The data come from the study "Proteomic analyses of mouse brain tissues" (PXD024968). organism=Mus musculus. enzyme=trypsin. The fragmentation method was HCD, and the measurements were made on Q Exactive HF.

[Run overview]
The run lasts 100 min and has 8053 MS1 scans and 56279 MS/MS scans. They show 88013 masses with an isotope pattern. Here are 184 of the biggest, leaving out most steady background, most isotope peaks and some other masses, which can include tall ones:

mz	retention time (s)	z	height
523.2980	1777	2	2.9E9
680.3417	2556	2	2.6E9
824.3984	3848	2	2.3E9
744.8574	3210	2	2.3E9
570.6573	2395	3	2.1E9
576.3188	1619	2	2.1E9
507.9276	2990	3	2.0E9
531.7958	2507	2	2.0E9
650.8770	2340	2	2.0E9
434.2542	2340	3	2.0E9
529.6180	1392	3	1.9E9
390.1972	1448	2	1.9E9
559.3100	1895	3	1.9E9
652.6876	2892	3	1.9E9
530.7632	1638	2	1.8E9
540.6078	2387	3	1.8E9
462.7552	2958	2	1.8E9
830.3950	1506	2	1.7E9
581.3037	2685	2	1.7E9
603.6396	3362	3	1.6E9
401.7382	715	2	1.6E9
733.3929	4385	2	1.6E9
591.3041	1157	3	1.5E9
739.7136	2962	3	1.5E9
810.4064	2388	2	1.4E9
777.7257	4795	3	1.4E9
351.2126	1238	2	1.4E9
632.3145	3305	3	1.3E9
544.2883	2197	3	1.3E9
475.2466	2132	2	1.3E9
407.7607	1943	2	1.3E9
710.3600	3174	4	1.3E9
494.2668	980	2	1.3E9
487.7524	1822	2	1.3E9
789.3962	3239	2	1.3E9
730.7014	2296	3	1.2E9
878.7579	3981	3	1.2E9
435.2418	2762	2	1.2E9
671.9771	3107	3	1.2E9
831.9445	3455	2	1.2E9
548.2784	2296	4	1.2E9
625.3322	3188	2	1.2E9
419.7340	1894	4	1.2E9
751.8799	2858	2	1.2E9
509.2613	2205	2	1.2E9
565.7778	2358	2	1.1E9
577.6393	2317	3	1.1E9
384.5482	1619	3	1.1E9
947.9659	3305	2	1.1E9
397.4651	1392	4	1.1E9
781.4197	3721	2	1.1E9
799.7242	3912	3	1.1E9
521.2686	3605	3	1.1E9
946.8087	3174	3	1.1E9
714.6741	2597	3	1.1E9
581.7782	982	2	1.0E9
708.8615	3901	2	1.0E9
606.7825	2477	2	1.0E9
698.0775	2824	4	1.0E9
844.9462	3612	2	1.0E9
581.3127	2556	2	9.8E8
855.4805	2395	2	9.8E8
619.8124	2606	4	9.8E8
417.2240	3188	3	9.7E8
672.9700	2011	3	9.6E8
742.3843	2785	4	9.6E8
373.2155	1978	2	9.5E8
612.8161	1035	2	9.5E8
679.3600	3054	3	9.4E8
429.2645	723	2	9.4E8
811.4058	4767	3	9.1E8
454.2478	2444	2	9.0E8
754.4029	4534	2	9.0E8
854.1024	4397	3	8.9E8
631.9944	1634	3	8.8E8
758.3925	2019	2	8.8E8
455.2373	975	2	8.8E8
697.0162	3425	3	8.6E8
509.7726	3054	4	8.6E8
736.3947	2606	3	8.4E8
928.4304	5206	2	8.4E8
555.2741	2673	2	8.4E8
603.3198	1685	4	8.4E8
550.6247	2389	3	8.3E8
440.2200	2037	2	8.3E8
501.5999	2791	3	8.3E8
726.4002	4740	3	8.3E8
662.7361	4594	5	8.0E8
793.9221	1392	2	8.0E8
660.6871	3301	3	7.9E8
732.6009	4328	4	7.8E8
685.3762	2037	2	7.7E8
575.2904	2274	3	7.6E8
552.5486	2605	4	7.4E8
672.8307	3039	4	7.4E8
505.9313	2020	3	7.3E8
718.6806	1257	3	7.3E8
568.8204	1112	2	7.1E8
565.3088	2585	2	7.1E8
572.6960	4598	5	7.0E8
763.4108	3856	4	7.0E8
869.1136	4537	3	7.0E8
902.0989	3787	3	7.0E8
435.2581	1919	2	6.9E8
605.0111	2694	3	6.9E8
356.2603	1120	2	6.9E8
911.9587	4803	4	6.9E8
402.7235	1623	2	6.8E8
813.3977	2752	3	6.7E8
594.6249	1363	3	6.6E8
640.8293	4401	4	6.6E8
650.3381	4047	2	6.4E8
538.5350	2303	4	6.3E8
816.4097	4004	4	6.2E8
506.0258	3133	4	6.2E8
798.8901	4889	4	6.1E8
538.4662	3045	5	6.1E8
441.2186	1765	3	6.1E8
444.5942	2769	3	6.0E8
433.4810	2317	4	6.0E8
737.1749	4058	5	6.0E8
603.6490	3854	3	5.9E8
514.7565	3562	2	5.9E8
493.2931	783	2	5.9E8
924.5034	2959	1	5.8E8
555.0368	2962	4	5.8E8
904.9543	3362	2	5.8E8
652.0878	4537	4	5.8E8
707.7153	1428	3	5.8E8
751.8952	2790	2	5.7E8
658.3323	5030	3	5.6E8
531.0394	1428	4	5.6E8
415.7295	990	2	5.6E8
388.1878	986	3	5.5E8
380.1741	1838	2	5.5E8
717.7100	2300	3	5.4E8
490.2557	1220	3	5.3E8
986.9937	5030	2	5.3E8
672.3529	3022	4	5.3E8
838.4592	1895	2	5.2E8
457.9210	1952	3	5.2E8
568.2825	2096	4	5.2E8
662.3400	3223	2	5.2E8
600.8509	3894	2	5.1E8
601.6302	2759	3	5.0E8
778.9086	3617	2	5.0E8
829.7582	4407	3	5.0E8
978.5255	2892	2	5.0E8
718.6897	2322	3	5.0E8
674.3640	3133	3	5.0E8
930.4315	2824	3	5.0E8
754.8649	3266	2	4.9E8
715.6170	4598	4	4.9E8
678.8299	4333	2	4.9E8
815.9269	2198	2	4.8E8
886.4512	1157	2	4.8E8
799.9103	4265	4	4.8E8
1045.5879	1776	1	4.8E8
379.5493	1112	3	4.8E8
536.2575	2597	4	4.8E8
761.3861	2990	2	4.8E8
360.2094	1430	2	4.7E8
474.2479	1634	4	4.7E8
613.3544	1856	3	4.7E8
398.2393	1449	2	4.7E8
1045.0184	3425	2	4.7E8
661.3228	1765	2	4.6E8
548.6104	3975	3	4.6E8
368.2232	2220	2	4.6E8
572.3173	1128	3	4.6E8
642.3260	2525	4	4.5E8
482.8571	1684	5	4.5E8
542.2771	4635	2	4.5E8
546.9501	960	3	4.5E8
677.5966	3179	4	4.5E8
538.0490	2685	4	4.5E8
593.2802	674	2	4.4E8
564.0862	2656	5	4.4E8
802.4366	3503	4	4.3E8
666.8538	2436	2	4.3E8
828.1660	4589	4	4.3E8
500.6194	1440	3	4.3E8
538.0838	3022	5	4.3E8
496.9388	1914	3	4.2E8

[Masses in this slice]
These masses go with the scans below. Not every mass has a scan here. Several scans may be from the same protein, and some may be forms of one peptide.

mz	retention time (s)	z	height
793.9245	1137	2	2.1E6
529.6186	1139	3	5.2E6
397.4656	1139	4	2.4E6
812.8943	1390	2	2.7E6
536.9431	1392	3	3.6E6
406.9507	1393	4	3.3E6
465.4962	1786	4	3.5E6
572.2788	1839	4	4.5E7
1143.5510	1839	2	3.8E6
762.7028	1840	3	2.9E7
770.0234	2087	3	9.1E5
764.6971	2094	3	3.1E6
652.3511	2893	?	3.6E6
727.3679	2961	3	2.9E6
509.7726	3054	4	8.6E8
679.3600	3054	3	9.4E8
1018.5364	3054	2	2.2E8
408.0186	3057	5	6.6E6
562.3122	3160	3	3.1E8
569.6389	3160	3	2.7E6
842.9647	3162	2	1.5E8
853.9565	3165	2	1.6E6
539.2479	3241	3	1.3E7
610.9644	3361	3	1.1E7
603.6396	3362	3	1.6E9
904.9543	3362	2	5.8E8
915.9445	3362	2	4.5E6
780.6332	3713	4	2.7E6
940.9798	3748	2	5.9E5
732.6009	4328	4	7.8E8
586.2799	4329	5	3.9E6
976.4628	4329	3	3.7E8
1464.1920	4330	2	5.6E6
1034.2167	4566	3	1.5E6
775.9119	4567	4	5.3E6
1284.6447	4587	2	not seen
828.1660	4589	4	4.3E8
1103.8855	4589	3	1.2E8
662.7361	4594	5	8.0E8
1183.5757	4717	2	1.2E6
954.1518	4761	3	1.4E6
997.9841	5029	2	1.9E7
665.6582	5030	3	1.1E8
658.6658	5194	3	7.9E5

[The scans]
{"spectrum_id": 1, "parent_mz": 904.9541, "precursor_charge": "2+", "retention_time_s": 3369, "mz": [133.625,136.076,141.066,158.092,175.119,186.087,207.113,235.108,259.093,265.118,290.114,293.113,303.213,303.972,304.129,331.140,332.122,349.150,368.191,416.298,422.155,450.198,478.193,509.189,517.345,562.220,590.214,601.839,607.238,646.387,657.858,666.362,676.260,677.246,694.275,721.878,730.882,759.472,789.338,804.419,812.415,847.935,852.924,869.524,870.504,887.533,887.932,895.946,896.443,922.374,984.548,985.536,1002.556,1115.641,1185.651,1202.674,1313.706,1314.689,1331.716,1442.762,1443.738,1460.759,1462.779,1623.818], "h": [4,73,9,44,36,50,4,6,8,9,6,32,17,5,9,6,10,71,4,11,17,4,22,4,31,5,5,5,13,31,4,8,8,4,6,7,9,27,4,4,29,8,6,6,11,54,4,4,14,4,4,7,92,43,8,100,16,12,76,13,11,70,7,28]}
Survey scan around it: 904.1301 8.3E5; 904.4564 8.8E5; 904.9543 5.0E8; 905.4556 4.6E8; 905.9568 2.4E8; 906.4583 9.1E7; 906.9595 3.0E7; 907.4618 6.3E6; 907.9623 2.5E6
Fragment annotation:
175.119 y1
303.213 y2
416.298 y3
517.345 y4
646.387 y5
759.472 y6
887.533 y7
1002.556 y8
1115.641 y9
1202.674 y10
601.839 y10^2+
1331.716 y11
666.362 y11^2+
1460.759 y12
730.882 y12^2+
1623.818 y13
812.415 y13^2+
847.935 y14^2+
186.087 b2
349.150 b3
478.193 b4
607.238 b5
922.374 b8
869.524 y7-H2O
870.504 y7-NH3
984.548 y8-H2O
985.536 y8-NH3
1185.651 y10-NH3
1313.706 y11-H2O
1314.689 y11-NH3
1443.738 y12-NH3
721.878 y12-H2O^2+
331.140 b3-H2O
332.122 b3-NH3
590.214 b5-NH3
676.260 b6-H2O
677.246 b6-NH3
789.338 b7-H2O
158.092 a2
450.198 a4
895.946 prec-H2O^2+
896.443 prec-NH3^2+
207.113 internal AY-CO
235.108 internal AY
259.093 internal EE
265.118 internal YE-CO
293.113 internal YE
422.155 internal YEE
509.189 internal YEES
136.076 immonium Y
Peptide matches:
#1 NAYEESLDQLETLKR - very strong, 99%
From: Myosin-4 (Myh4, Q5SX39) (or a close relative)

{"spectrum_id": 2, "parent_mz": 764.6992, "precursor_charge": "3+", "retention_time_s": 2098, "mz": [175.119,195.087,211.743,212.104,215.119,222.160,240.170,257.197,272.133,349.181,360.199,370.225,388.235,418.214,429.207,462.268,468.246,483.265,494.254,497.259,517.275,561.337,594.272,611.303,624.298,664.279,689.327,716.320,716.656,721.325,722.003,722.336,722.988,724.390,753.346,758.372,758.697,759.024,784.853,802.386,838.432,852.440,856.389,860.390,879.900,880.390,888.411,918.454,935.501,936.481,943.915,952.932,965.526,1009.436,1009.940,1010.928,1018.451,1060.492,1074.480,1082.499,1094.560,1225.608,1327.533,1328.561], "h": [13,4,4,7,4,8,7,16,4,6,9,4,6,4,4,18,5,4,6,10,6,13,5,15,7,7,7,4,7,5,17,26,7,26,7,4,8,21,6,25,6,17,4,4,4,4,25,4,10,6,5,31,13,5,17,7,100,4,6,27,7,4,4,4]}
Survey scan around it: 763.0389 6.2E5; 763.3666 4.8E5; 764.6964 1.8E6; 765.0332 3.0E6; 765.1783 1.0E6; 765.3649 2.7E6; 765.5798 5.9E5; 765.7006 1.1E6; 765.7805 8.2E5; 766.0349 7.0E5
Fragment annotation:
175.119 y1
360.199 y3
497.259 y4
611.303 y5
724.390 y6
852.440 y7
965.526 y8
483.265 y8^2+
1094.560 y9
1225.608 y10
802.386 y13^2+
888.411 y15^2+
952.932 y16^2+
1018.451 y17^2+
1082.499 y18^2+
722.003 y18^3+
257.197 b2
388.235 b3
517.275 b4
689.327 b6
664.279 b11^2+
784.853 b13^2+
272.133 y2-NH3
594.272 y5-NH3
418.214 y7-NH3^2+
879.900 y15-NH3^2+
943.915 y16-H2O^2+
1009.436 y17-H2O^2+
1009.940 y17-NH3^2+
240.170 b2-NH3
370.225 b3-H2O
758.697 prec-H2O^3+
759.024 prec-NH3^3+
722.336 y18^3+ isotope
Peptide matches:
#1 KKMEGDLNEMEIQLNHANR with a sodium ion in place of a proton (+21.982 Da); the site is not settled - strong, 90%
From: Myosin-4 (Myh4, Q5SX39) (or a close relative)

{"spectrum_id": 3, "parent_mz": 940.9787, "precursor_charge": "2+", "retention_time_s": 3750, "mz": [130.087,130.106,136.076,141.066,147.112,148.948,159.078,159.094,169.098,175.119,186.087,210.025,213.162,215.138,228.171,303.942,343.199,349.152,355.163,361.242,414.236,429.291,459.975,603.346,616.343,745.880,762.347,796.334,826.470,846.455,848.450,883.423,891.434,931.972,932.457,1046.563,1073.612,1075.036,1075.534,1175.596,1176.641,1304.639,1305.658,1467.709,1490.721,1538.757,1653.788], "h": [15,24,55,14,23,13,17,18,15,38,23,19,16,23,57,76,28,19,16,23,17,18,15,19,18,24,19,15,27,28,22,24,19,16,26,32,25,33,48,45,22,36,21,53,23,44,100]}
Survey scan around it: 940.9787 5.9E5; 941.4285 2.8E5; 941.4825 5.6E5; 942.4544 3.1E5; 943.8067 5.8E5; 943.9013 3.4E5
Fragment annotation:
147.112 y1
361.242 y3
846.455 y7
1046.563 y9
1175.596 y10
1304.639 y11
1467.709 y12
1538.757 y13
1653.788 y14
891.434 y15^2+
228.171 b2
343.199 b3
414.236 b4
130.087 y1-NH3
931.972 prec-H2O^2+
932.457 prec-NH3^2+
215.138 internal TL
136.076 immonium Y
Peptide matches:
#1 VKN[Deamidated]AYEESLDQLETLK - very strong, 99%
From: Myosin-4 (Myh4, Q5SX39)

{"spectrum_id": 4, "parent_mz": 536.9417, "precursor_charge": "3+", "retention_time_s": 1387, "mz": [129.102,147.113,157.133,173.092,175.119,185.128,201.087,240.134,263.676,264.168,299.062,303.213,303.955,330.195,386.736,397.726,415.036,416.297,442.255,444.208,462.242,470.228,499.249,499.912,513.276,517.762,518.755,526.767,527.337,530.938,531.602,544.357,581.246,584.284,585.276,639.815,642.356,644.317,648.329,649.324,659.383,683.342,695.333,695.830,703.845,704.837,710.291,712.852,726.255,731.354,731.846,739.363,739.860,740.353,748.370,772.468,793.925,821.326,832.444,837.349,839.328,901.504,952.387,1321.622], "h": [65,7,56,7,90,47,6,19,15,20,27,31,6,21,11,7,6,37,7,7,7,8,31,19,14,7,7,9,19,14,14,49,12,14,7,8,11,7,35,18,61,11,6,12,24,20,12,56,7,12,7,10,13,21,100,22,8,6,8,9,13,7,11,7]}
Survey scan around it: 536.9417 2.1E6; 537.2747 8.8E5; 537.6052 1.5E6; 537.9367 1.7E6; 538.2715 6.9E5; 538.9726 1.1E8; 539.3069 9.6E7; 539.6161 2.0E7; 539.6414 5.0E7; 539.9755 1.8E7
Fragment annotation:
175.119 y1
303.213 y2
416.297 y3
544.357 y4
659.383 y5
330.195 y5^2+
772.468 y6
386.736 y6^2+
526.767 y8^2+
584.284 y9^2+
648.329 y10^2+
712.852 y11^2+
748.370 y12^2+
499.249 y12^3+
185.128 b2
264.168 y4-NH3^2+
642.356 y5-NH3
517.762 y8-H2O^2+
639.815 y10-NH3^2+
703.845 y11-H2O^2+
739.363 y12-H2O^2+
739.860 y12-NH3^2+
157.133 a2
530.938 prec-H2O^3+
173.092 internal AE-CO
201.087 internal AE
444.208 internal AEKD
Peptide matches:
#1 IAEKDEEIDQLKR and a sodium ion in place of a proton (+21.982 Da), position not fixed by the fragments - strong, 90%
From: Myosin-4 (Myh4, Q5SX39) (or a close relative)

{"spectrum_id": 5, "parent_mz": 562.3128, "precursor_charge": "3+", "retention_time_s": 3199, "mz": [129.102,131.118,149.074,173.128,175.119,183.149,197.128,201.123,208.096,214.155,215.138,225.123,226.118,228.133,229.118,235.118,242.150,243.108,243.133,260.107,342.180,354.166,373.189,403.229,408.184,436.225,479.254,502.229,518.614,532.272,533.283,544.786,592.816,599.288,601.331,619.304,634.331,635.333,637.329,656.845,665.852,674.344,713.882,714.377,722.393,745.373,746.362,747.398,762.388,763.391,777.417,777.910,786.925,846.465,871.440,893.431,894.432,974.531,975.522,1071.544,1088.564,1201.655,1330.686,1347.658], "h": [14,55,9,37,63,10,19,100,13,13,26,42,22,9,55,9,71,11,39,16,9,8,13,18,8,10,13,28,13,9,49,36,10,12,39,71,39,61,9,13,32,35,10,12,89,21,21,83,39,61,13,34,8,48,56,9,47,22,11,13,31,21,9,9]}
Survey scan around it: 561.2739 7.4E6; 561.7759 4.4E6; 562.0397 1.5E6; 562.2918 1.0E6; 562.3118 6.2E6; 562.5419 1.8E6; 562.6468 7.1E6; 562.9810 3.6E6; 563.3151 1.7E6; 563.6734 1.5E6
Fragment annotation:
175.119 y1
403.229 y3
532.272 y4
619.304 y5
747.398 y6
846.465 y7
974.531 y8
1088.564 y9
544.786 y9^2+
1201.655 y10
601.331 y10^2+
1330.686 y11
665.852 y11^2+
722.393 y12^2+
242.150 b2
479.254 y8-NH3^2+
1071.544 y9-NH3
592.816 y10-NH3^2+
656.845 y11-H2O^2+
713.882 y12-NH3^2+
777.417 y13-H2O^2+
777.910 y13-NH3^2+
225.123 b2-NH3
214.155 a2
201.123 internal ID-CO
215.138 internal LE-CO
228.133 internal LN
229.118 internal ID
243.108 internal NQ
243.133 internal LE
714.377 y12-NH3^2+ isotope
Peptide matches:
#1 IQLELNQVKSEIDR - very strong, 99%
From: Myosin-4 (Myh4, Q5SX39) (or a close relative)

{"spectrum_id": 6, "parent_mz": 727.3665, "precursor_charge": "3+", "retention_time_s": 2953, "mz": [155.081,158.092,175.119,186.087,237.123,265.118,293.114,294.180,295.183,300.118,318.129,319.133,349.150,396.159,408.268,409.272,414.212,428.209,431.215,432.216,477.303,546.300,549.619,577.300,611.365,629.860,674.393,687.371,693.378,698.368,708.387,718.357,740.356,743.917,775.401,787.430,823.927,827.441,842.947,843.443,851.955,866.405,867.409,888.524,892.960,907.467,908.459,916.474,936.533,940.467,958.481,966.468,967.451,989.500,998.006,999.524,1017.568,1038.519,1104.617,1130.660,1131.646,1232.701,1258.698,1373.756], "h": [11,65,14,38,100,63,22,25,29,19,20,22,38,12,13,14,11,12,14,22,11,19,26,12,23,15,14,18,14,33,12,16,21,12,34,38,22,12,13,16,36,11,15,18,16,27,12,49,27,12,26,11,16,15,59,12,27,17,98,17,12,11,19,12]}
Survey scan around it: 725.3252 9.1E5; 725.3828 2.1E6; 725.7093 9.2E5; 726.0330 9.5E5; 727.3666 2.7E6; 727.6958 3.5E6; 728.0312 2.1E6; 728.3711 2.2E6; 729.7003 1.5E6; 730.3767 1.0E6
Against scan 1, the neutral mass is about 371.18 Da heavier. Shared peaks include that scan's b2 and b3. Moved by the same mass: that scan's y1 to 546.300 (y4 here), y2 to 674.393 (y5 here), y4 to 888.524 (y7 here), y5 to 1017.568 (y8 here), y6 to 1130.660 (y9 here).
Fragment annotation:
546.300 y4
674.393 y5
888.524 y7
1017.568 y8
1130.660 y9
1258.698 y10
629.860 y10^2+
1373.756 y11
687.371 y11^2+
743.917 y12^2+
787.430 y13^2+
851.955 y14^2+
916.474 y15^2+
998.006 y16^2+
186.087 b2
349.150 b3
842.947 y14-H2O^2+
843.443 y14-NH3^2+
907.467 y15-H2O^2+
989.500 y16-NH3^2+
158.092 a2
Peptide matches:
#1 NAYEESLDQLETLKRENK - very strong, 99%
From: Myosin-4 (Myh4, Q5SX39) (or a close relative)

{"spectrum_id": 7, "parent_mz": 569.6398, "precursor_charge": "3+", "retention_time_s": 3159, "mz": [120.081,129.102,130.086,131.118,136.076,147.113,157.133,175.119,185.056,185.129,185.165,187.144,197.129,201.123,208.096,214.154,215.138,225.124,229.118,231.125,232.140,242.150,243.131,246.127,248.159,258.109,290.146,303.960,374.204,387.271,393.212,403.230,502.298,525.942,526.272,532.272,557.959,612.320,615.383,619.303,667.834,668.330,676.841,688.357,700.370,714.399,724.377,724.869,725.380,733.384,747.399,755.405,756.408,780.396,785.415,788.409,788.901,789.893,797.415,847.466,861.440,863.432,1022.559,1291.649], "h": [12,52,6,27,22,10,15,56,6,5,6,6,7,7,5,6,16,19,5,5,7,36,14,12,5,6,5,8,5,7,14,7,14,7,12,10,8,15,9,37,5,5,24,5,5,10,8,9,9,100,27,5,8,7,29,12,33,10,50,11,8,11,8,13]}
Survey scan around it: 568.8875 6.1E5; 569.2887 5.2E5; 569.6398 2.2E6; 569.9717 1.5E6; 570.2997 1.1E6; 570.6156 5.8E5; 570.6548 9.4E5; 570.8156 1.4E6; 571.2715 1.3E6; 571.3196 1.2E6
Relative to scan 5, this peptide measures about 21.98 Da heavier. Recurring here: that scan's b2, y1, y3, y4, y5 and y6. Moved by the same mass, divided by the ion's charge: that scan's y11^2+ to 676.841.
Fragment annotation:
175.119 y1
290.146 y2
403.230 y3
532.272 y4
619.303 y5
747.399 y6
374.204 y6^2+
676.841 y11^2+
797.415 y13^2+
242.150 b2
733.384 b6
861.440 b7
667.834 y11-H2O^2+
668.330 y11-NH3^2+
724.377 y12-H2O^2+
724.869 y12-NH3^2+
788.409 y13-H2O^2+
788.901 y13-NH3^2+
225.124 b2-NH3
214.154 a2
201.123 internal ID-CO
215.138 internal EI-CO
229.118 internal ID
243.131 internal EI
Peptide matches:
#1 IQLELNQVKSEIDR and a sodium ion in place of a proton (+21.982 Da), position not fixed by the fragments - strong, 90%
From: Myosin-4 (Myh4, Q5SX39) (or a close relative)

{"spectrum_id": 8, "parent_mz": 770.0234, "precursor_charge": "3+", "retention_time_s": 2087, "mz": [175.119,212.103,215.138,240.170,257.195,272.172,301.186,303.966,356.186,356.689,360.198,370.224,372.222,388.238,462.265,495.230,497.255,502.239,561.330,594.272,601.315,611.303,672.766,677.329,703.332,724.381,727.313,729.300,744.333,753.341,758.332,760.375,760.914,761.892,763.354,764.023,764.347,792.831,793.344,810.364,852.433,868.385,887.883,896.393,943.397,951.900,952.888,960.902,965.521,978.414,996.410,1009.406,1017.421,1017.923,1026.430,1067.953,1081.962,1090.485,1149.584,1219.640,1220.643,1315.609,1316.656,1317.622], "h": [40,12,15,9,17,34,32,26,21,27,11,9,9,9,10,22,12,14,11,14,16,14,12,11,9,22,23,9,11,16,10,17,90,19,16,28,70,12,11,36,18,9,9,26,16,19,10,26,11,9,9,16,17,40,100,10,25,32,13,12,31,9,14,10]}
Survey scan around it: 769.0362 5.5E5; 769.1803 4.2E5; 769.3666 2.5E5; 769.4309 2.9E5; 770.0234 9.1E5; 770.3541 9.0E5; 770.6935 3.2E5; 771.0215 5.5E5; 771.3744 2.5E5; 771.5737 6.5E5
Compared with scan 2, the neutral mass is about 15.97 Da heavier. Recurring here: that scan's b3, y1, y3, y4, y5, y6, y7 and y8. Shifted by that mass, divided by the ion's charge: that scan's b13^2+ to 792.831, y13^2+ to 810.364, y15^2+ to 896.393, y16^2+ to 960.902, y17^2+ to 1026.430.
Fragment annotation:
175.119 y1
360.198 y3
497.255 y4
611.303 y5
724.381 y6
852.433 y7
965.521 y8
810.364 y13^2+
896.393 y15^2+
960.902 y16^2+
1026.430 y17^2+
1090.485 y18^2+
257.195 b2
388.238 b3
792.831 b13^2+
594.272 y5-NH3
887.883 y15-NH3^2+
951.900 y16-H2O^2+
1017.421 y17-H2O^2+
1017.923 y17-NH3^2+
1081.962 y18-NH3^2+
240.170 b2-NH3
370.224 b3-H2O
764.023 prec-H2O^3+
764.347 prec-NH3^3+
Peptide matches:
#1 KKMEGDLNEMEIQLNHANR, carrying a potassium ion in place of a proton (+37.956 Da) at an undetermined site - strong, 90%
From: Myosin-4 (Myh4, Q5SX39) (or a close relative)

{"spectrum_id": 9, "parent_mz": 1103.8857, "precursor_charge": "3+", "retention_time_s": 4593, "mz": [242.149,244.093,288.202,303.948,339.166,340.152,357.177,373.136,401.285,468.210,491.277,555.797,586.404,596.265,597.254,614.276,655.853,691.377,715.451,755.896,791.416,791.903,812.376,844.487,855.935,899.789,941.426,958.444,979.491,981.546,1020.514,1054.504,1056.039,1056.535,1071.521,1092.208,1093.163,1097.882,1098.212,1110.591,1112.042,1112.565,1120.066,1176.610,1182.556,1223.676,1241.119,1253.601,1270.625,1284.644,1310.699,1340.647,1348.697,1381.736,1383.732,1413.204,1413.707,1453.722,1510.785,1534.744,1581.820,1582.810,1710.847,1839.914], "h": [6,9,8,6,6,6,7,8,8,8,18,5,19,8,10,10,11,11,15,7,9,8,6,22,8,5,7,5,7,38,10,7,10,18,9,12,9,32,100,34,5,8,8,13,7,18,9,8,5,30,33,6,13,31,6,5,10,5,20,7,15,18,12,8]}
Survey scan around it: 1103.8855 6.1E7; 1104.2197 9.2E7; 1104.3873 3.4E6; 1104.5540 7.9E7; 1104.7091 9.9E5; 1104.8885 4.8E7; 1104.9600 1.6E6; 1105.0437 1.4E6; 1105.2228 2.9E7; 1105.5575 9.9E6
Fragment annotation:
288.202 y2
401.285 y3
586.404 y5
715.451 y6
844.487 y7
981.546 y8
491.277 y8^2+
1110.591 y9
555.797 y9^2+
1223.676 y10
1310.699 y11
655.853 y11^2+
1381.736 y12
691.377 y12^2+
1510.785 y13
755.896 y13^2+
1581.820 y14
791.416 y14^2+
1710.847 y15
855.935 y15^2+
1839.914 y16
1020.514 y18^2+
1056.039 y19^2+
1120.066 y20^2+
1176.610 y21^2+
1241.119 y22^2+
1284.644 y23^2+
1348.697 y24^2+
1413.204 y25^2+
1534.744 y27^2+
242.149 b2
357.177 b3
614.276 b5
958.444 b8
1071.521 b9
1270.625 b11
339.166 b3-H2O
340.152 b3-NH3
468.210 b4-NH3
596.265 b5-H2O
597.254 b5-NH3
812.376 b7-NH3
941.426 b8-NH3
1054.504 b9-NH3
1182.556 b10-NH3
1253.601 b11-NH3
1340.647 b12-NH3
1453.722 b13-NH3
1097.882 prec-H2O^3+
1098.212 prec-NH3^3+
244.093 internal DQ
373.136 internal DQE
1056.535 y19^2+ isotope
1413.707 y25^2+ isotope
1582.810 y14 isotope
Peptide matches:
#1 QIDQEKSELQASLEEAEASLEHEEGKILR - very strong, 99%
From: Myosin-4 (Myh4, Q5SX39)

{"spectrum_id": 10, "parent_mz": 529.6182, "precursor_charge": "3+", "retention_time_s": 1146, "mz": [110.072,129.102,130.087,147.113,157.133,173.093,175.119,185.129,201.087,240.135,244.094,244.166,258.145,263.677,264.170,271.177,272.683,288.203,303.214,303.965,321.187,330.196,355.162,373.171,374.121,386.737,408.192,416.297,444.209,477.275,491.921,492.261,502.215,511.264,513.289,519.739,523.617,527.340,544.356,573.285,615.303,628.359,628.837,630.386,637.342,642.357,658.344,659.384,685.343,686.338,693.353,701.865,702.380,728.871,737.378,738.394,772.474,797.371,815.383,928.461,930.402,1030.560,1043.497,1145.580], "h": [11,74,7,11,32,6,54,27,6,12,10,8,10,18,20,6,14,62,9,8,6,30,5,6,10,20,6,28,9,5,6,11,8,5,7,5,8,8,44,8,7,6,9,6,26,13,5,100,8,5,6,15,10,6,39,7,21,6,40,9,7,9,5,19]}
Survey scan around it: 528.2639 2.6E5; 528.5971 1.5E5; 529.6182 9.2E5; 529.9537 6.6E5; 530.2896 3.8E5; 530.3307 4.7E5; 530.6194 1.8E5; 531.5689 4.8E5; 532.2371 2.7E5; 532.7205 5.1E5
Compared with scan 4, this peptide measures about 21.97 Da lighter. The peaks in common include scan 4's y1, y2, y3, y4, y5, y5^2+, y6 and y6^2+. Moved by the same mass, divided by the ion's charge: that scan's y9^2+ to 573.285, y10^2+ to 637.342, y11^2+ to 701.865, y12^2+ to 737.378, y12^3+ to 491.921.
Fragment annotation:
175.119 y1
303.214 y2
416.297 y3
544.356 y4
272.683 y4^2+
659.384 y5
330.196 y5^2+
772.474 y6
386.737 y6^2+
1030.560 y8
1145.580 y9
573.285 y9^2+
637.342 y10^2+
701.865 y11^2+
737.378 y12^2+
491.921 y12^3+
185.129 b2
686.338 b6
815.383 b7
408.192 b7^2+
928.461 b8
1043.497 b9
527.340 y4-NH3
264.170 y4-NH3^2+
642.357 y5-NH3
321.187 y5-H2O^2+
628.837 y10-NH3^2+
693.353 y11-NH3^2+
728.871 y12-NH3^2+
797.371 b7-H2O
157.133 a2
658.344 a6
523.617 prec-H2O^3+
173.093 internal AE-CO
201.087 internal AE
240.135 internal EK-H2O
244.094 internal DQ
258.145 internal EK
355.162 internal EKD-H2O
373.171 internal EKD
374.121 internal DEE
444.209 internal AEKD
502.215 internal EKDE
Peptide matches:
#1 IAEKDEEIDQLKR - very strong, 99%
From: Myosin-4 (Myh4, Q5SX39) (or a close relative)

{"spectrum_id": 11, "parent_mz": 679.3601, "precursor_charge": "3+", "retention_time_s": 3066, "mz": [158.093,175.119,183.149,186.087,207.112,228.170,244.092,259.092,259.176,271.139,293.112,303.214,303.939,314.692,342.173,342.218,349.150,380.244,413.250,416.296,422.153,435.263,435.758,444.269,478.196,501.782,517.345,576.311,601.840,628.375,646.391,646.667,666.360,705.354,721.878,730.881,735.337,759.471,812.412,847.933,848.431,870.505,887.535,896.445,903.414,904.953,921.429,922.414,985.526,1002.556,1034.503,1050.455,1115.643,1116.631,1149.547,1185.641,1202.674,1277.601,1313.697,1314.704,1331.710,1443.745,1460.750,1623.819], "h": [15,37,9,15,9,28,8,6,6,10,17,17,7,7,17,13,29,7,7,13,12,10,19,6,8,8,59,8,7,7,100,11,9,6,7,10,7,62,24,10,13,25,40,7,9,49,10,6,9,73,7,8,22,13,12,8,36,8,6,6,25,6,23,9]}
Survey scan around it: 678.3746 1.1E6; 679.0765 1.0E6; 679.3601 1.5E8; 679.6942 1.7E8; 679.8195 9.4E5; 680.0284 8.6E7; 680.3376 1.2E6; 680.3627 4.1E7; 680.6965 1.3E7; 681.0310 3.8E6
Relative to scan 1, the neutral mass is about 227.16 Da heavier. Recurring here: scan 1's y10^2+, y11, y11^2+, y12, y12^2+, y13, y13^2+ and y14^2+. Shifted by that mass: scan 1's b2 to 413.250 (b4 here), b3 to 576.311 (b5 here), b4 to 705.354 (b6 here), b8 to 1149.547 (b10 here).
Fragment annotation:
175.119 y1
303.214 y2
416.296 y3
517.345 y4
259.176 y4^2+
646.391 y5
759.471 y6
380.244 y6^2+
887.535 y7
444.269 y7^2+
1002.556 y8
501.782 y8^2+
1115.643 y9
1202.674 y10
601.840 y10^2+
1331.710 y11
666.360 y11^2+
1460.750 y12
730.881 y12^2+
1623.819 y13
812.412 y13^2+
847.933 y14^2+
904.953 y15^2+
228.170 b2
342.218 b3
413.250 b4
576.311 b5
705.354 b6
921.429 b8
1034.503 b9
1149.547 b10
1277.601 b11
158.093 y1-NH3
628.375 y5-H2O
314.692 y5-H2O^2+
870.505 y7-NH3
435.263 y7-H2O^2+
435.758 y7-NH3^2+
985.526 y8-NH3
1185.641 y10-NH3
1313.697 y11-H2O
1443.745 y12-NH3
721.878 y12-H2O^2+
896.445 y15-NH3^2+
903.414 b8-H2O
186.087 internal NA
244.092 internal DQ
259.092 internal EE
293.112 internal YE
349.150 internal NAY
422.153 internal YEE
478.196 internal NAYE
848.431 y14^2+ isotope
1314.704 y11-H2O isotope
Peptide matches:
#1 VKNAYEESLDQLETLKR - very strong, 99%
From: Myosin-4 (Myh4, Q5SX39)

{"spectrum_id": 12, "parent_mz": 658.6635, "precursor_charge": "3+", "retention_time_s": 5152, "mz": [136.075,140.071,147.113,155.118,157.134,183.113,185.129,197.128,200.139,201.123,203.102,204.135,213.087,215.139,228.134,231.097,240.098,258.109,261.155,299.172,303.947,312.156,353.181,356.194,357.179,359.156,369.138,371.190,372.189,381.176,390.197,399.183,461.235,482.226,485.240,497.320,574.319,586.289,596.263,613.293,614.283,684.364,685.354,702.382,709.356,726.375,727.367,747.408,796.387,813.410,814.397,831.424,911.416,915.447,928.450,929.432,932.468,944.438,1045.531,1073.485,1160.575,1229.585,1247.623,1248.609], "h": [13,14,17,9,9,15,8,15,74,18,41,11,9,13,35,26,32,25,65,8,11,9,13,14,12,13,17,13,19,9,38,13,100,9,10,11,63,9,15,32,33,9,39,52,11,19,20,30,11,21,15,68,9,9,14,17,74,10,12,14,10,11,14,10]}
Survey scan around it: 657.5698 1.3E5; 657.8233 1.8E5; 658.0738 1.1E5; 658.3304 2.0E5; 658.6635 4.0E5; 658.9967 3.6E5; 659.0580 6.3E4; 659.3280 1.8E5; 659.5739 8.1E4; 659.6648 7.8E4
Fragment annotation:
147.113 y1
204.135 y2
261.155 y3
390.197 y4
461.235 y5
574.319 y6
702.382 y7
831.424 y8
932.468 y9
1160.575 y11
1247.623 y12
228.134 b2
356.194 b3
485.240 b4
614.283 b5
727.367 b6
814.397 b7
929.432 b8
372.189 y4-H2O
684.364 y7-H2O
685.354 y7-NH3
813.410 y8-H2O
915.447 y9-NH3
1229.585 y12-H2O
596.263 b5-H2O
709.356 b6-H2O
796.387 b7-H2O
911.416 b8-H2O
200.139 a2
157.134 internal IA-CO
183.113 internal IS-H2O
185.129 internal IA
197.128 internal LT-H2O
201.123 internal IS
203.102 internal TE-CO
213.087 internal TE-H2O
215.139 internal LT
231.097 internal TE
258.109 internal QQ[Deamidated]
359.156 internal TEQ
Peptide matches:
#1 NLQQ[Deamidated]EISDLTEQIAEGGK - weak, 45%
#2 NLQ[Deamidated]QEISDLTEQIAEGGK - very weak, 25%
#3 NLQQEISDLTEQIAEGGK with an M+1 precursor - very weak, 20%
#4 N[Deamidated]LQQEISDLTEQIAEGGK - very weak, 5%
From: Myosin-4 (Myh4, Q5SX39) (or a close relative)

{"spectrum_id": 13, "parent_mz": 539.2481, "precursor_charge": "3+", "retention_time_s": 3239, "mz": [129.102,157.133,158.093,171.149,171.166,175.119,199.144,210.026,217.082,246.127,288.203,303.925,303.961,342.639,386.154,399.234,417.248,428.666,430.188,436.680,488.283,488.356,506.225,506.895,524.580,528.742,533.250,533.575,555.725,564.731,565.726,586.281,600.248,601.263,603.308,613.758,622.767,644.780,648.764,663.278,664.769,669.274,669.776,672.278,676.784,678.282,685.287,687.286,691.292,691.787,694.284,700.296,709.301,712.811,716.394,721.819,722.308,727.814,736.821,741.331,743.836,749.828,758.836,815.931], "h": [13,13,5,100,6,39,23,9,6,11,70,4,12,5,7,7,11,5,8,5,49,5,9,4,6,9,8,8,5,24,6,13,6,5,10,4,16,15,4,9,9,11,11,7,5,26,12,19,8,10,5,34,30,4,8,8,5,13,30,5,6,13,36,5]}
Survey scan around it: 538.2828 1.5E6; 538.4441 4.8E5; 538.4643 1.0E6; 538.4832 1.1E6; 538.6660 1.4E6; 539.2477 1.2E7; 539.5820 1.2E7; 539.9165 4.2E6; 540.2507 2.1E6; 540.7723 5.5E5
Fragment annotation: none made
Peptide matches: unassigned

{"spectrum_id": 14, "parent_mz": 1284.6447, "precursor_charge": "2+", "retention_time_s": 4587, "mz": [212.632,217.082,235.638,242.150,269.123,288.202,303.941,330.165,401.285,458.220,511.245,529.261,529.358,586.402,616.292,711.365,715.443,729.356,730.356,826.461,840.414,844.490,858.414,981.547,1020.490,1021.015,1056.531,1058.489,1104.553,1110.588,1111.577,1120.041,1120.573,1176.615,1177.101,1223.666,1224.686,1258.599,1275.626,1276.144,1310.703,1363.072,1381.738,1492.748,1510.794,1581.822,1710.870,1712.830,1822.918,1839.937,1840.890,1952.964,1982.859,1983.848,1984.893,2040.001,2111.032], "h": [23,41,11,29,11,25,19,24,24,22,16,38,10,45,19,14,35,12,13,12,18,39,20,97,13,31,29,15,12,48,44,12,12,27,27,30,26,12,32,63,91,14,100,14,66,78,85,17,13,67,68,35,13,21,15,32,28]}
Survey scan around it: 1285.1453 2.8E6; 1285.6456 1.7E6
Relative to scan 9, this peptide measures about 741.36 Da lighter. Shared peaks include scan 9's y11, y12, y13, y14, y15, y16, y20^2+ and y21^2+. Shifted by that mass: scan 9's b8 to 217.082 (b2 here), b9 to 330.165 (b3 here), b11 to 529.261 (b5 here).
Fragment annotation:
288.202 y2
401.285 y3
586.402 y5
715.443 y6
844.490 y7
981.547 y8
1110.588 y9
1223.666 y10
1310.703 y11
1381.738 y12
1510.794 y13
1581.822 y14
1710.870 y15
1839.937 y16
1952.964 y17
2040.001 y18
2111.032 y19
1120.041 y20^2+
1176.615 y21^2+
217.082 b2
330.165 b3
458.220 b4
529.261 b5
616.292 b6
858.414 b8
1058.489 b10
1258.599 b12
1982.859 b18
1492.748 y13-H2O
1822.918 y16-NH3
511.245 b5-H2O
711.365 b7-H2O
840.414 b8-H2O
1275.626 prec-H2O^2+
1276.144 prec-NH3^2+
242.150 internal LQ
1983.848 b18 isotope
Peptide matches:
#1 SELQASLEEAEASLEHEEGKILR - very strong, 99%
From: Myosin-4 (Myh4, Q5SX39)

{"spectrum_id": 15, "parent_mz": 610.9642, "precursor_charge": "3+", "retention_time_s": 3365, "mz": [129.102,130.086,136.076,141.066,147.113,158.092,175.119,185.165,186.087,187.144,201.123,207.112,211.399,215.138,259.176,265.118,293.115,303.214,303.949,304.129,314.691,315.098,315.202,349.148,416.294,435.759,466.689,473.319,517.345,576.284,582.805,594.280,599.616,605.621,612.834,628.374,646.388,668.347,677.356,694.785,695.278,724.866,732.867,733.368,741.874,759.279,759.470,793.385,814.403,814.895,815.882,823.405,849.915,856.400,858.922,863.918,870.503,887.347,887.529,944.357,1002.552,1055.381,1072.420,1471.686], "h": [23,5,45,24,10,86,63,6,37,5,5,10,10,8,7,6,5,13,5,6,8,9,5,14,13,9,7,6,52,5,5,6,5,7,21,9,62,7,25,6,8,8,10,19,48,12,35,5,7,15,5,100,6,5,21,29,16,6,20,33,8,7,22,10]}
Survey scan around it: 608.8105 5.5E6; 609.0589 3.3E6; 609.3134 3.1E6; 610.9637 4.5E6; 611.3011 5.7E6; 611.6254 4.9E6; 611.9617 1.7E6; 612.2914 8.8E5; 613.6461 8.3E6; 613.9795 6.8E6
Relative to scan 1, the neutral mass is about 21.98 Da heavier. Recurring here: scan 1's y1, y2, y3, y4, y5, y6, y7 and y8. Shifted by that mass, divided by the ion's charge: that scan's b8 to 944.357, y11^2+ to 677.356, y12^2+ to 741.874, y13^2+ to 823.405, y14^2+ to 858.922.
Fragment annotation:
175.119 y1
303.214 y2
416.294 y3
517.345 y4
259.176 y4^2+
646.388 y5
759.470 y6
887.529 y7
1002.552 y8
677.356 y11^2+
741.874 y12^2+
823.405 y13^2+
858.922 y14^2+
186.087 b2
349.148 b3
944.357 b8
1072.420 b9
628.374 y5-H2O
314.691 y5-H2O^2+
870.503 y7-NH3
435.759 y7-NH3^2+
668.347 y11-H2O^2+
732.867 y12-H2O^2+
814.403 y13-H2O^2+
814.895 y13-NH3^2+
849.915 y14-H2O^2+
1055.381 b9-NH3
158.092 a2
187.144 internal TL-CO
201.123 internal SL
215.138 internal TL
265.118 internal YE-CO
293.115 internal YE
136.076 immonium Y
Peptide matches:
#1 NAYEESLDQLETLKR and a sodium ion in place of a proton (+21.982 Da), position not fixed by the fragments - strong, 90%
From: Myosin-4 (Myh4, Q5SX39) (or a close relative)

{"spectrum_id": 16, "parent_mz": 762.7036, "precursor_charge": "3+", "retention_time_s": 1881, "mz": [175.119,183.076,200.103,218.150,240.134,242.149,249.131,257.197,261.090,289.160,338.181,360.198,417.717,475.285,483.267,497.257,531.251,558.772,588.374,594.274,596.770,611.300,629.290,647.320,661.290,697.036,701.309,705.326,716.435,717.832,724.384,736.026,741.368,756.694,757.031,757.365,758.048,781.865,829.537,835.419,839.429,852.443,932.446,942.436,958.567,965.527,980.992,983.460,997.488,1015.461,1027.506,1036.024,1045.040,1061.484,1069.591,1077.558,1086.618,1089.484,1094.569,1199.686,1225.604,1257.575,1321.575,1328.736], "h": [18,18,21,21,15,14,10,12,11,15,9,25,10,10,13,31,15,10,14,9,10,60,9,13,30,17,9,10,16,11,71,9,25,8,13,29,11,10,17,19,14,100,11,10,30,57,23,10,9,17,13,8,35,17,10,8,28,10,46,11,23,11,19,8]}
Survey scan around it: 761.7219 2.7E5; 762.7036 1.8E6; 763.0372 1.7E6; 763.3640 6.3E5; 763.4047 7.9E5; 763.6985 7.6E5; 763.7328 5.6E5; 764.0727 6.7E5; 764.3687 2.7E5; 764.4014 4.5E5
Relative to scan 2, this peptide measures about 5.99 Da lighter. Recurring here: scan 2's y4, y5, y6, y7, y8, y8^2+, y9 and y10. Shifted by that mass, divided by the ion's charge: scan 2's b11^2+ to 661.290, b13^2+ to 781.865, y17^2+ to 1015.461.
Fragment annotation:
175.119 y1
289.160 y2
360.198 y3
497.257 y4
249.131 y4^2+
611.300 y5
724.384 y6
852.443 y7
965.527 y8
483.267 y8^2+
1094.569 y9
1225.604 y10
1015.461 y17^2+
257.197 b2
705.326 b6
932.446 b8
1061.484 b9
531.251 b9^2+
596.770 b10^2+
1321.575 b11
661.290 b11^2+
717.832 b12^2+
781.865 b13^2+
594.274 y5-NH3
835.419 y7-NH3
983.460 y17-CH4SO^2+
997.488 b9-CH4SO
1257.575 b11-CH4SO
741.368 prec-CH4SO^3+
756.694 prec-H2O^3+
757.031 prec-NH3^3+
242.149 internal IQ
261.090 internal EM
757.365 prec-NH3^3+ isotope
Peptide matches:
#1 KKM[Oxidation]EGDLNEMEIQLNHANR - very strong, 99%
From: Myosin-4 (Myh4, Q5SX39) (or a close relative)

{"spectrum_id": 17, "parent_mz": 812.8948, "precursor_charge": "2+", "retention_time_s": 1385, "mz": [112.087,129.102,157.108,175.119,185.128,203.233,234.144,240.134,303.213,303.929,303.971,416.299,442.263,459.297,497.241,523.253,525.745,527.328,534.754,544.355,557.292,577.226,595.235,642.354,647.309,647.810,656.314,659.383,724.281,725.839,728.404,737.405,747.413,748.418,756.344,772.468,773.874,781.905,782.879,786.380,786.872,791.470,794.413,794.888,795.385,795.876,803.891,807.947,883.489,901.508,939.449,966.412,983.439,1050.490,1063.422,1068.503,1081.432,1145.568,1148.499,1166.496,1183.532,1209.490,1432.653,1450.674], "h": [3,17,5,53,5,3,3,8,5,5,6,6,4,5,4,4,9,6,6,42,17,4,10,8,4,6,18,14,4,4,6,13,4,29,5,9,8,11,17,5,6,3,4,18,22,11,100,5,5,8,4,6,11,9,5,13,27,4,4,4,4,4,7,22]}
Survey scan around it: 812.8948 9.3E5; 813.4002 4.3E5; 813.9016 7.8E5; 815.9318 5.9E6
Against scan 10, this peptide measures about 37.94 Da heavier. Shared peaks include that scan's b2, y1, y2, y3, y4, y5 and y6. Moved by the same mass: scan 10's b6 to 724.281, b8 to 966.412, b9 to 1081.432, y8 to 1068.503, y9 to 1183.532.
Fragment annotation:
175.119 y1
303.213 y2
416.299 y3
544.355 y4
659.383 y5
772.468 y6
901.508 y7
1068.503 y8
534.754 y8^2+
1183.532 y9
656.314 y10^2+
756.344 y12^2+
185.128 b2
442.263 b4
557.292 b5
724.281 b6
966.412 b8
1081.432 b9
1209.490 b10
1450.674 b12
725.839 b12^2+
157.108 y1-H2O
527.328 y4-NH3
642.354 y5-NH3
883.489 y7-H2O
1050.490 y8-H2O
525.745 y8-H2O^2+
1166.496 y9-NH3
647.309 y10-H2O^2+
1063.422 b9-H2O
1432.653 b12-H2O
803.891 prec-H2O^2+
112.087 immonium R-NH3
647.810 y10-H2O^2+ isotope
Peptide matches:
#1 IAEKDEEIDQLKR + a calcium ion in place of two protons (+37.947 Da) (site open) - strong, 90%
From: Myosin-4 (Myh4, Q5SX39) (or a close relative)

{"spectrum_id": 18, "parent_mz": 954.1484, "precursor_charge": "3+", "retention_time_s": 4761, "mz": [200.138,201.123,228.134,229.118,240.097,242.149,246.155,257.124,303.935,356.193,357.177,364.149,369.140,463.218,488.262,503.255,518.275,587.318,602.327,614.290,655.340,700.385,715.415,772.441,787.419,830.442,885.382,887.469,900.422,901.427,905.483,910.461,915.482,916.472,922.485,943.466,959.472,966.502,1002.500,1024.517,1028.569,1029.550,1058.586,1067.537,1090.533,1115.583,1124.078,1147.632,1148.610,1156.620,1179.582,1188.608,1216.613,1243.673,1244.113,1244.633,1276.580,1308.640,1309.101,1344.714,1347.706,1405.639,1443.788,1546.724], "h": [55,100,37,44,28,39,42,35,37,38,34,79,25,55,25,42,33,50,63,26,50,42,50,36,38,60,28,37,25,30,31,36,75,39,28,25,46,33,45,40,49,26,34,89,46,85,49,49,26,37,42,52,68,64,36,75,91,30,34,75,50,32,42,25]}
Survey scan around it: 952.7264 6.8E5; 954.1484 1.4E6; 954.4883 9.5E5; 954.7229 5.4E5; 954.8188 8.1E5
Fragment annotation:
518.275 y4
655.340 y5
905.483 y7
1147.632 y10
1347.706 y12
966.502 y17^2+
1067.537 y19^2+
1124.078 y20^2+
1188.608 y21^2+
228.134 b2
357.177 b3
614.290 b5
887.469 y7-H2O
1443.788 y13-NH3
1115.583 y20-NH3^2+
1179.582 y21-H2O^2+
1244.113 y22-NH3^2+
1308.640 y23-NH3^2+
200.138 a2
Peptide matches:
#1 NLQ[Deamidated]QEISDLTEQIAEGGKHIHELEK - very weak, 30%
#2 N[Deamidated]LQQEISDLTEQIAEGGKHIHELEK - very weak, 30%
#3 NLQQ[Deamidated]EISDLTEQIAEGGKHIHELEK - very weak, 15%
#4 NLQQEISDLTEQIAEGGKHIHELEK with an M+1 precursor - very weak, 5%
From: Myosin-4 (Myh4, Q5SX39) (or a close relative)

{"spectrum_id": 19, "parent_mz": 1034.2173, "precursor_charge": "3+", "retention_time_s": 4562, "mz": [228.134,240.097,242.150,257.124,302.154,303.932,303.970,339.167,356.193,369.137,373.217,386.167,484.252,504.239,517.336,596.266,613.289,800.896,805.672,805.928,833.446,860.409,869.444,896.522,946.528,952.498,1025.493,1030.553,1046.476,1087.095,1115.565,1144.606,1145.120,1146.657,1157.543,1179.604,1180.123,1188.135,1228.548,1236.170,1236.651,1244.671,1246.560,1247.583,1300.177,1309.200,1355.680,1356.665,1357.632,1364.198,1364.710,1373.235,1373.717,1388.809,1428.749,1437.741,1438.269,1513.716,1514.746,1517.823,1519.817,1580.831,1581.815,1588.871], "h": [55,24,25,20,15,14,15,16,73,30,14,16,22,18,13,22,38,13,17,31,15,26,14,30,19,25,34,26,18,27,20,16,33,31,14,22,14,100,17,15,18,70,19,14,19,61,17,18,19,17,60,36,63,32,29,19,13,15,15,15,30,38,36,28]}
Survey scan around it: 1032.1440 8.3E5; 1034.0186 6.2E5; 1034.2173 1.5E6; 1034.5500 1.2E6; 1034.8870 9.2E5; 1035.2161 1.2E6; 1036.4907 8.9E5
Fragment annotation:
517.336 y4
896.522 y7
1146.657 y9
1388.809 y12
1517.823 y13
1588.871 y14
1030.553 y18^2+
1087.095 y19^2+
1144.606 y20^2+
1188.135 y21^2+
1244.671 y22^2+
1309.200 y23^2+
1373.235 y24^2+
228.134 b2
356.193 b3
484.252 b4
613.289 b5
1179.604 y21-NH3^2+
1236.170 y22-NH3^2+
1300.177 y23-H2O^2+
1364.198 y24-H2O^2+
1364.710 y24-NH3^2+
1428.749 y25-NH3^2+
339.167 b3-NH3
596.266 b5-NH3
242.150 internal LQ
257.124 internal QQ
386.167 internal QQE
Peptide matches:
#1 NLQQEISDLTEQIAEGGKHIHELEKIK - very strong, 99%
From: Myosin-4 (Myh4, Q5SX39) (or a close relative)

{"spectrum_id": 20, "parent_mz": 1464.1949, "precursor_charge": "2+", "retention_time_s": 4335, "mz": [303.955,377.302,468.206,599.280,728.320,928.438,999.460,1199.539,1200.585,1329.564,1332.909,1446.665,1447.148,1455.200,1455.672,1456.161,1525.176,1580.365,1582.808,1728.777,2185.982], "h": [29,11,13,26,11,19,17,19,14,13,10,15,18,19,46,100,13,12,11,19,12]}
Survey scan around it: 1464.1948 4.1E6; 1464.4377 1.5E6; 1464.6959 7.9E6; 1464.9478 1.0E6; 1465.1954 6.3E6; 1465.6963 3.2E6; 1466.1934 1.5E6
Against scan 9, the neutral mass is about 382.26 Da lighter. Shifted by that mass: that scan's y8 to 599.280 (y5 here), y9 to 728.320 (y6 here), y11 to 928.438 (y8 here), y12 to 999.460 (y9 here), y14 to 1199.539 (y11 here).
Fragment annotation:
599.280 y5
728.320 y6
928.438 y8
999.460 y9
1199.539 y11
1728.777 y16
2185.982 y20
468.206 b4-NH3
1455.200 prec-H2O^2+
1455.672 prec-NH3^2+
Peptide matches:
#1 QIDQEKSELQASLEEAEASLEHEEGK - strong, 90%
From: Myosin-4 (Myh4, Q5SX39)

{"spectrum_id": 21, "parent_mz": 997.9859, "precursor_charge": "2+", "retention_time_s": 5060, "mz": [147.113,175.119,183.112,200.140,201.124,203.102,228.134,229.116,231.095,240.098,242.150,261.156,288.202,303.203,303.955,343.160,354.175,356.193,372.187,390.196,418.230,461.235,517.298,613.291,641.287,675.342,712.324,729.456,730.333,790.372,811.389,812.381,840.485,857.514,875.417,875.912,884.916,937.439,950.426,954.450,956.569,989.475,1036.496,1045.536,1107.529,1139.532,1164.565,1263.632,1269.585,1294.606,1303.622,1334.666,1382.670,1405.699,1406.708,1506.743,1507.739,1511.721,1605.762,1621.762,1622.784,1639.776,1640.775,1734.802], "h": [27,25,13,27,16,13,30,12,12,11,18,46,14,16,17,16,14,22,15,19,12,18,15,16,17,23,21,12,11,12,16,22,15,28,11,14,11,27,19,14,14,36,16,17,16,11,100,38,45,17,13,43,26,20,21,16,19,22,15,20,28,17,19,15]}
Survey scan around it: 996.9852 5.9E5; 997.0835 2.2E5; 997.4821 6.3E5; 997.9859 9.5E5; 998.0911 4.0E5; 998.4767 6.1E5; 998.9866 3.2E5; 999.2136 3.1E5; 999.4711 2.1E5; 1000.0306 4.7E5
Compared with scan 19, this peptide measures about 1105.67 Da lighter. The peaks in common include that scan's b2, b3 and b5.
Fragment annotation:
147.113 y1
261.156 y3
390.196 y4
461.235 y5
1045.536 y10
1269.585 y12
1382.670 y13
1511.721 y14
1639.776 y15
228.134 b2
356.193 b3
613.291 b5
950.426 b8
1164.565 b10
1605.762 b14
1734.802 b15
372.187 y4-H2O
1621.762 y15-H2O
811.389 y15-H2O^2+
875.417 y16-H2O^2+
875.912 y16-NH3^2+
200.140 a2
989.475 prec-NH3^2+
183.112 internal IS-H2O
201.124 internal IS
203.102 internal TE-CO
231.095 internal TE
242.150 internal LQ
1640.775 y15 isotope
Peptide matches:
#1 NLQQEISDLTEQIAEGGK with a sodium ion in place of a proton (+21.982 Da); the site is not settled - strong, 90%
From: Myosin-4 (Myh4, Q5SX39) (or a close relative)

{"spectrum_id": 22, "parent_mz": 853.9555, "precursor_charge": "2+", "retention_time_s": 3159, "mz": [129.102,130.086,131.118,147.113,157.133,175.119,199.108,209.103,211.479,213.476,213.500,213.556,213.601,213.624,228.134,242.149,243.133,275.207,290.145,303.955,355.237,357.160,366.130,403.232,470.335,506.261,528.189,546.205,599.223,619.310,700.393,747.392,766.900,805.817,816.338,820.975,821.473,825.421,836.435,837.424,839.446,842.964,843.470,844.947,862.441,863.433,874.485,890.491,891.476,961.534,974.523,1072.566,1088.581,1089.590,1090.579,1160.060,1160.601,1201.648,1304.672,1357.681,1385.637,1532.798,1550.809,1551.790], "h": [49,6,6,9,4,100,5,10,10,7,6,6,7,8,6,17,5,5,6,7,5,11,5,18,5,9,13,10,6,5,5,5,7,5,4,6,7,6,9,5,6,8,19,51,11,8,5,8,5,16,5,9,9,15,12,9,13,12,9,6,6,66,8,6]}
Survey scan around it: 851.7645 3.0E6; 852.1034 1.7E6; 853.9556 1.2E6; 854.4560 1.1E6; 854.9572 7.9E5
Same neutral mass as scan 7, at another charge and at about the same time. Recurring here: scan 7's b2, y1, y2, y3, y5 and y6.
Fragment annotation:
175.119 y1
290.145 y2
403.232 y3
619.310 y5
747.392 y6
974.523 y8
1088.581 y9
1201.648 y10
242.149 b2
355.237 b3
506.261 b4
1304.672 b11
1532.798 b13
766.900 b13^2+
700.393 b12-H2O^2+
844.947 prec-H2O^2+
228.134 internal LN
243.133 internal EI
Peptide matches:
#1 IQLELNQVKSEIDR, carrying a sodium ion in place of a proton (+21.982 Da) at an undetermined site - strong, 90%
From: Myosin-4 (Myh4, Q5SX39) (or a close relative)

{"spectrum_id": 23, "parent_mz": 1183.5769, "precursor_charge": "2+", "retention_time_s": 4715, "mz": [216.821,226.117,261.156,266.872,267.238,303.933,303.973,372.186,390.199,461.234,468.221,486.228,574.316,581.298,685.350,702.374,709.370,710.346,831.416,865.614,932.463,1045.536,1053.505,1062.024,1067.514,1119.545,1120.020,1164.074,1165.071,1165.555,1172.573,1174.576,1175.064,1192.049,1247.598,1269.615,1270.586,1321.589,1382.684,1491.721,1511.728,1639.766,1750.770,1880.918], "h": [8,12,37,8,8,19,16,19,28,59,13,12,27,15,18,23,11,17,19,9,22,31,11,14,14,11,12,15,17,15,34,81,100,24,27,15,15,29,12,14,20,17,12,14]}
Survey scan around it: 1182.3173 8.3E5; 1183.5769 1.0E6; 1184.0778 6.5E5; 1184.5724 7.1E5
Fragment annotation: none made
Peptide matches: unidentified

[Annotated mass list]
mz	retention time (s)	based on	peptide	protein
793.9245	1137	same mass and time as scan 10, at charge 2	IAEKDEEIDQLKR	Myh4 (or a close relative)
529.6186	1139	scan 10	IAEKDEEIDQLKR	Myh4 (or a close relative)
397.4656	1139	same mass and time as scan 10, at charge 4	IAEKDEEIDQLKR	Myh4 (or a close relative)
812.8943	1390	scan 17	IAEKDEEIDQLKR + a calcium ion in place of two protons (+37.947 Da) (site open)	Myh4 (or a close relative)
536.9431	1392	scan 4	IAEKDEEIDQLKR, carrying a sodium ion in place of a proton (+21.982 Da) at an undetermined site	Myh4 (or a close relative)
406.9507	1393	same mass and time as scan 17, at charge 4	IAEKDEEIDQLKR + a calcium ion in place of two protons (+37.947 Da) (site open)	Myh4 (or a close relative)
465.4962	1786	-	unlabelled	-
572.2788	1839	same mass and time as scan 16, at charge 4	KKM[Oxidation]EGDLNEMEIQLNHANR	Myh4 (or a close relative)
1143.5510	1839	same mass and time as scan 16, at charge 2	KKM[Oxidation]EGDLNEMEIQLNHANR	Myh4 (or a close relative)
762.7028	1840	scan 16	KKM[Oxidation]EGDLNEMEIQLNHANR	Myh4 (or a close relative)
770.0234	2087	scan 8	KKMEGDLNEMEIQLNHANR and a potassium ion in place of a proton (+37.956 Da), position not fixed by the fragments	Myh4 (or a close relative)
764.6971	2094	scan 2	KKMEGDLNEMEIQLNHANR with a sodium ion in place of a proton (+21.982 Da) (unlocalised)	Myh4 (or a close relative)
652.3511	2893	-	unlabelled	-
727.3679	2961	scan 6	NAYEESLDQLETLKRENK	Myh4 (or a close relative)
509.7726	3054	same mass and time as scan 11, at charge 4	VKNAYEESLDQLETLKR	Myh4
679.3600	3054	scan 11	VKNAYEESLDQLETLKR	Myh4
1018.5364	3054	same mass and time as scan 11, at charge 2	VKNAYEESLDQLETLKR	Myh4
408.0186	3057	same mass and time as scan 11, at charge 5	VKNAYEESLDQLETLKR	Myh4
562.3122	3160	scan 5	IQLELNQVKSEIDR	Myh4 (or a close relative)
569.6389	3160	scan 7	IQLELNQVKSEIDR plus a sodium ion in place of a proton (+21.982 Da), site not determined	Myh4 (or a close relative)
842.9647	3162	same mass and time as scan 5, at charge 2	IQLELNQVKSEIDR	Myh4 (or a close relative)
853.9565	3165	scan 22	IQLELNQVKSEIDR + a sodium ion in place of a proton (+21.982 Da) (site open)	Myh4 (or a close relative)
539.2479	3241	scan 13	unlabelled	-
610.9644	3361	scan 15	NAYEESLDQLETLKR, carrying a sodium ion in place of a proton (+21.982 Da) at an undetermined site	Myh4 (or a close relative)
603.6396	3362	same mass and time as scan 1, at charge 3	NAYEESLDQLETLKR	Myh4 (or a close relative)
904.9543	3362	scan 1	NAYEESLDQLETLKR	Myh4 (or a close relative)
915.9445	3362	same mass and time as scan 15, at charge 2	NAYEESLDQLETLKR with a sodium ion in place of a proton (+21.982 Da); the site is not settled	Myh4 (or a close relative)
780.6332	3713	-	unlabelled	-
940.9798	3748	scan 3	VKN[Deamidated]AYEESLDQLETLK	Myh4
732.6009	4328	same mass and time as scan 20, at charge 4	QIDQEKSELQASLEEAEASLEHEEGK	Myh4
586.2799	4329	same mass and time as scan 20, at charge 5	QIDQEKSELQASLEEAEASLEHEEGK	Myh4
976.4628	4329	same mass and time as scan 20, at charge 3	QIDQEKSELQASLEEAEASLEHEEGK	Myh4
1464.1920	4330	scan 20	QIDQEKSELQASLEEAEASLEHEEGK	Myh4
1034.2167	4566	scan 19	NLQQEISDLTEQIAEGGKHIHELEKIK	Myh4 (or a close relative)
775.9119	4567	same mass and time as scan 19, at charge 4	NLQQEISDLTEQIAEGGKHIHELEKIK	Myh4 (or a close relative)
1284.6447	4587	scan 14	SELQASLEEAEASLEHEEGKILR	Myh4
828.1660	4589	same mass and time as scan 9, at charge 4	QIDQEKSELQASLEEAEASLEHEEGKILR	Myh4
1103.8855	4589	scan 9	QIDQEKSELQASLEEAEASLEHEEGKILR	Myh4
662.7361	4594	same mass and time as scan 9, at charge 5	QIDQEKSELQASLEEAEASLEHEEGKILR	Myh4
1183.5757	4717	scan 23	unlabelled	-
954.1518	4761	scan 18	NLQ[Deamidated]QEISDLTEQIAEGGKHIHELEK (modification uncertain)	Myh4 (or a close relative)
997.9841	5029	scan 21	NLQQEISDLTEQIAEGGK + a sodium ion in place of a proton (+21.982 Da) (site open)	Myh4 (or a close relative)
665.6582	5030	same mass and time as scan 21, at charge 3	NLQQEISDLTEQIAEGGK with a sodium ion in place of a proton (+21.982 Da) (unlocalised)	Myh4 (or a close relative)
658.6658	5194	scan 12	NLQQ[Deamidated]EISDLTEQIAEGGK (modification uncertain)	Myh4 (or a close relative)

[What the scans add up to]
- Scans 1, 2, 3, 4, 5, 6, 7, 8, 9, 10, 11, 12, 14, 15, 16, 17, 18, 19, 20, 21 and 22: 13 peptides of Myosin-4 (Myh4, Q5SX39). These scans cover residues 1488-1534, 1536-1578, 1580-1592 and 1620-1638 of its 1939 residues. 8 of the peptides could also come from a close relative.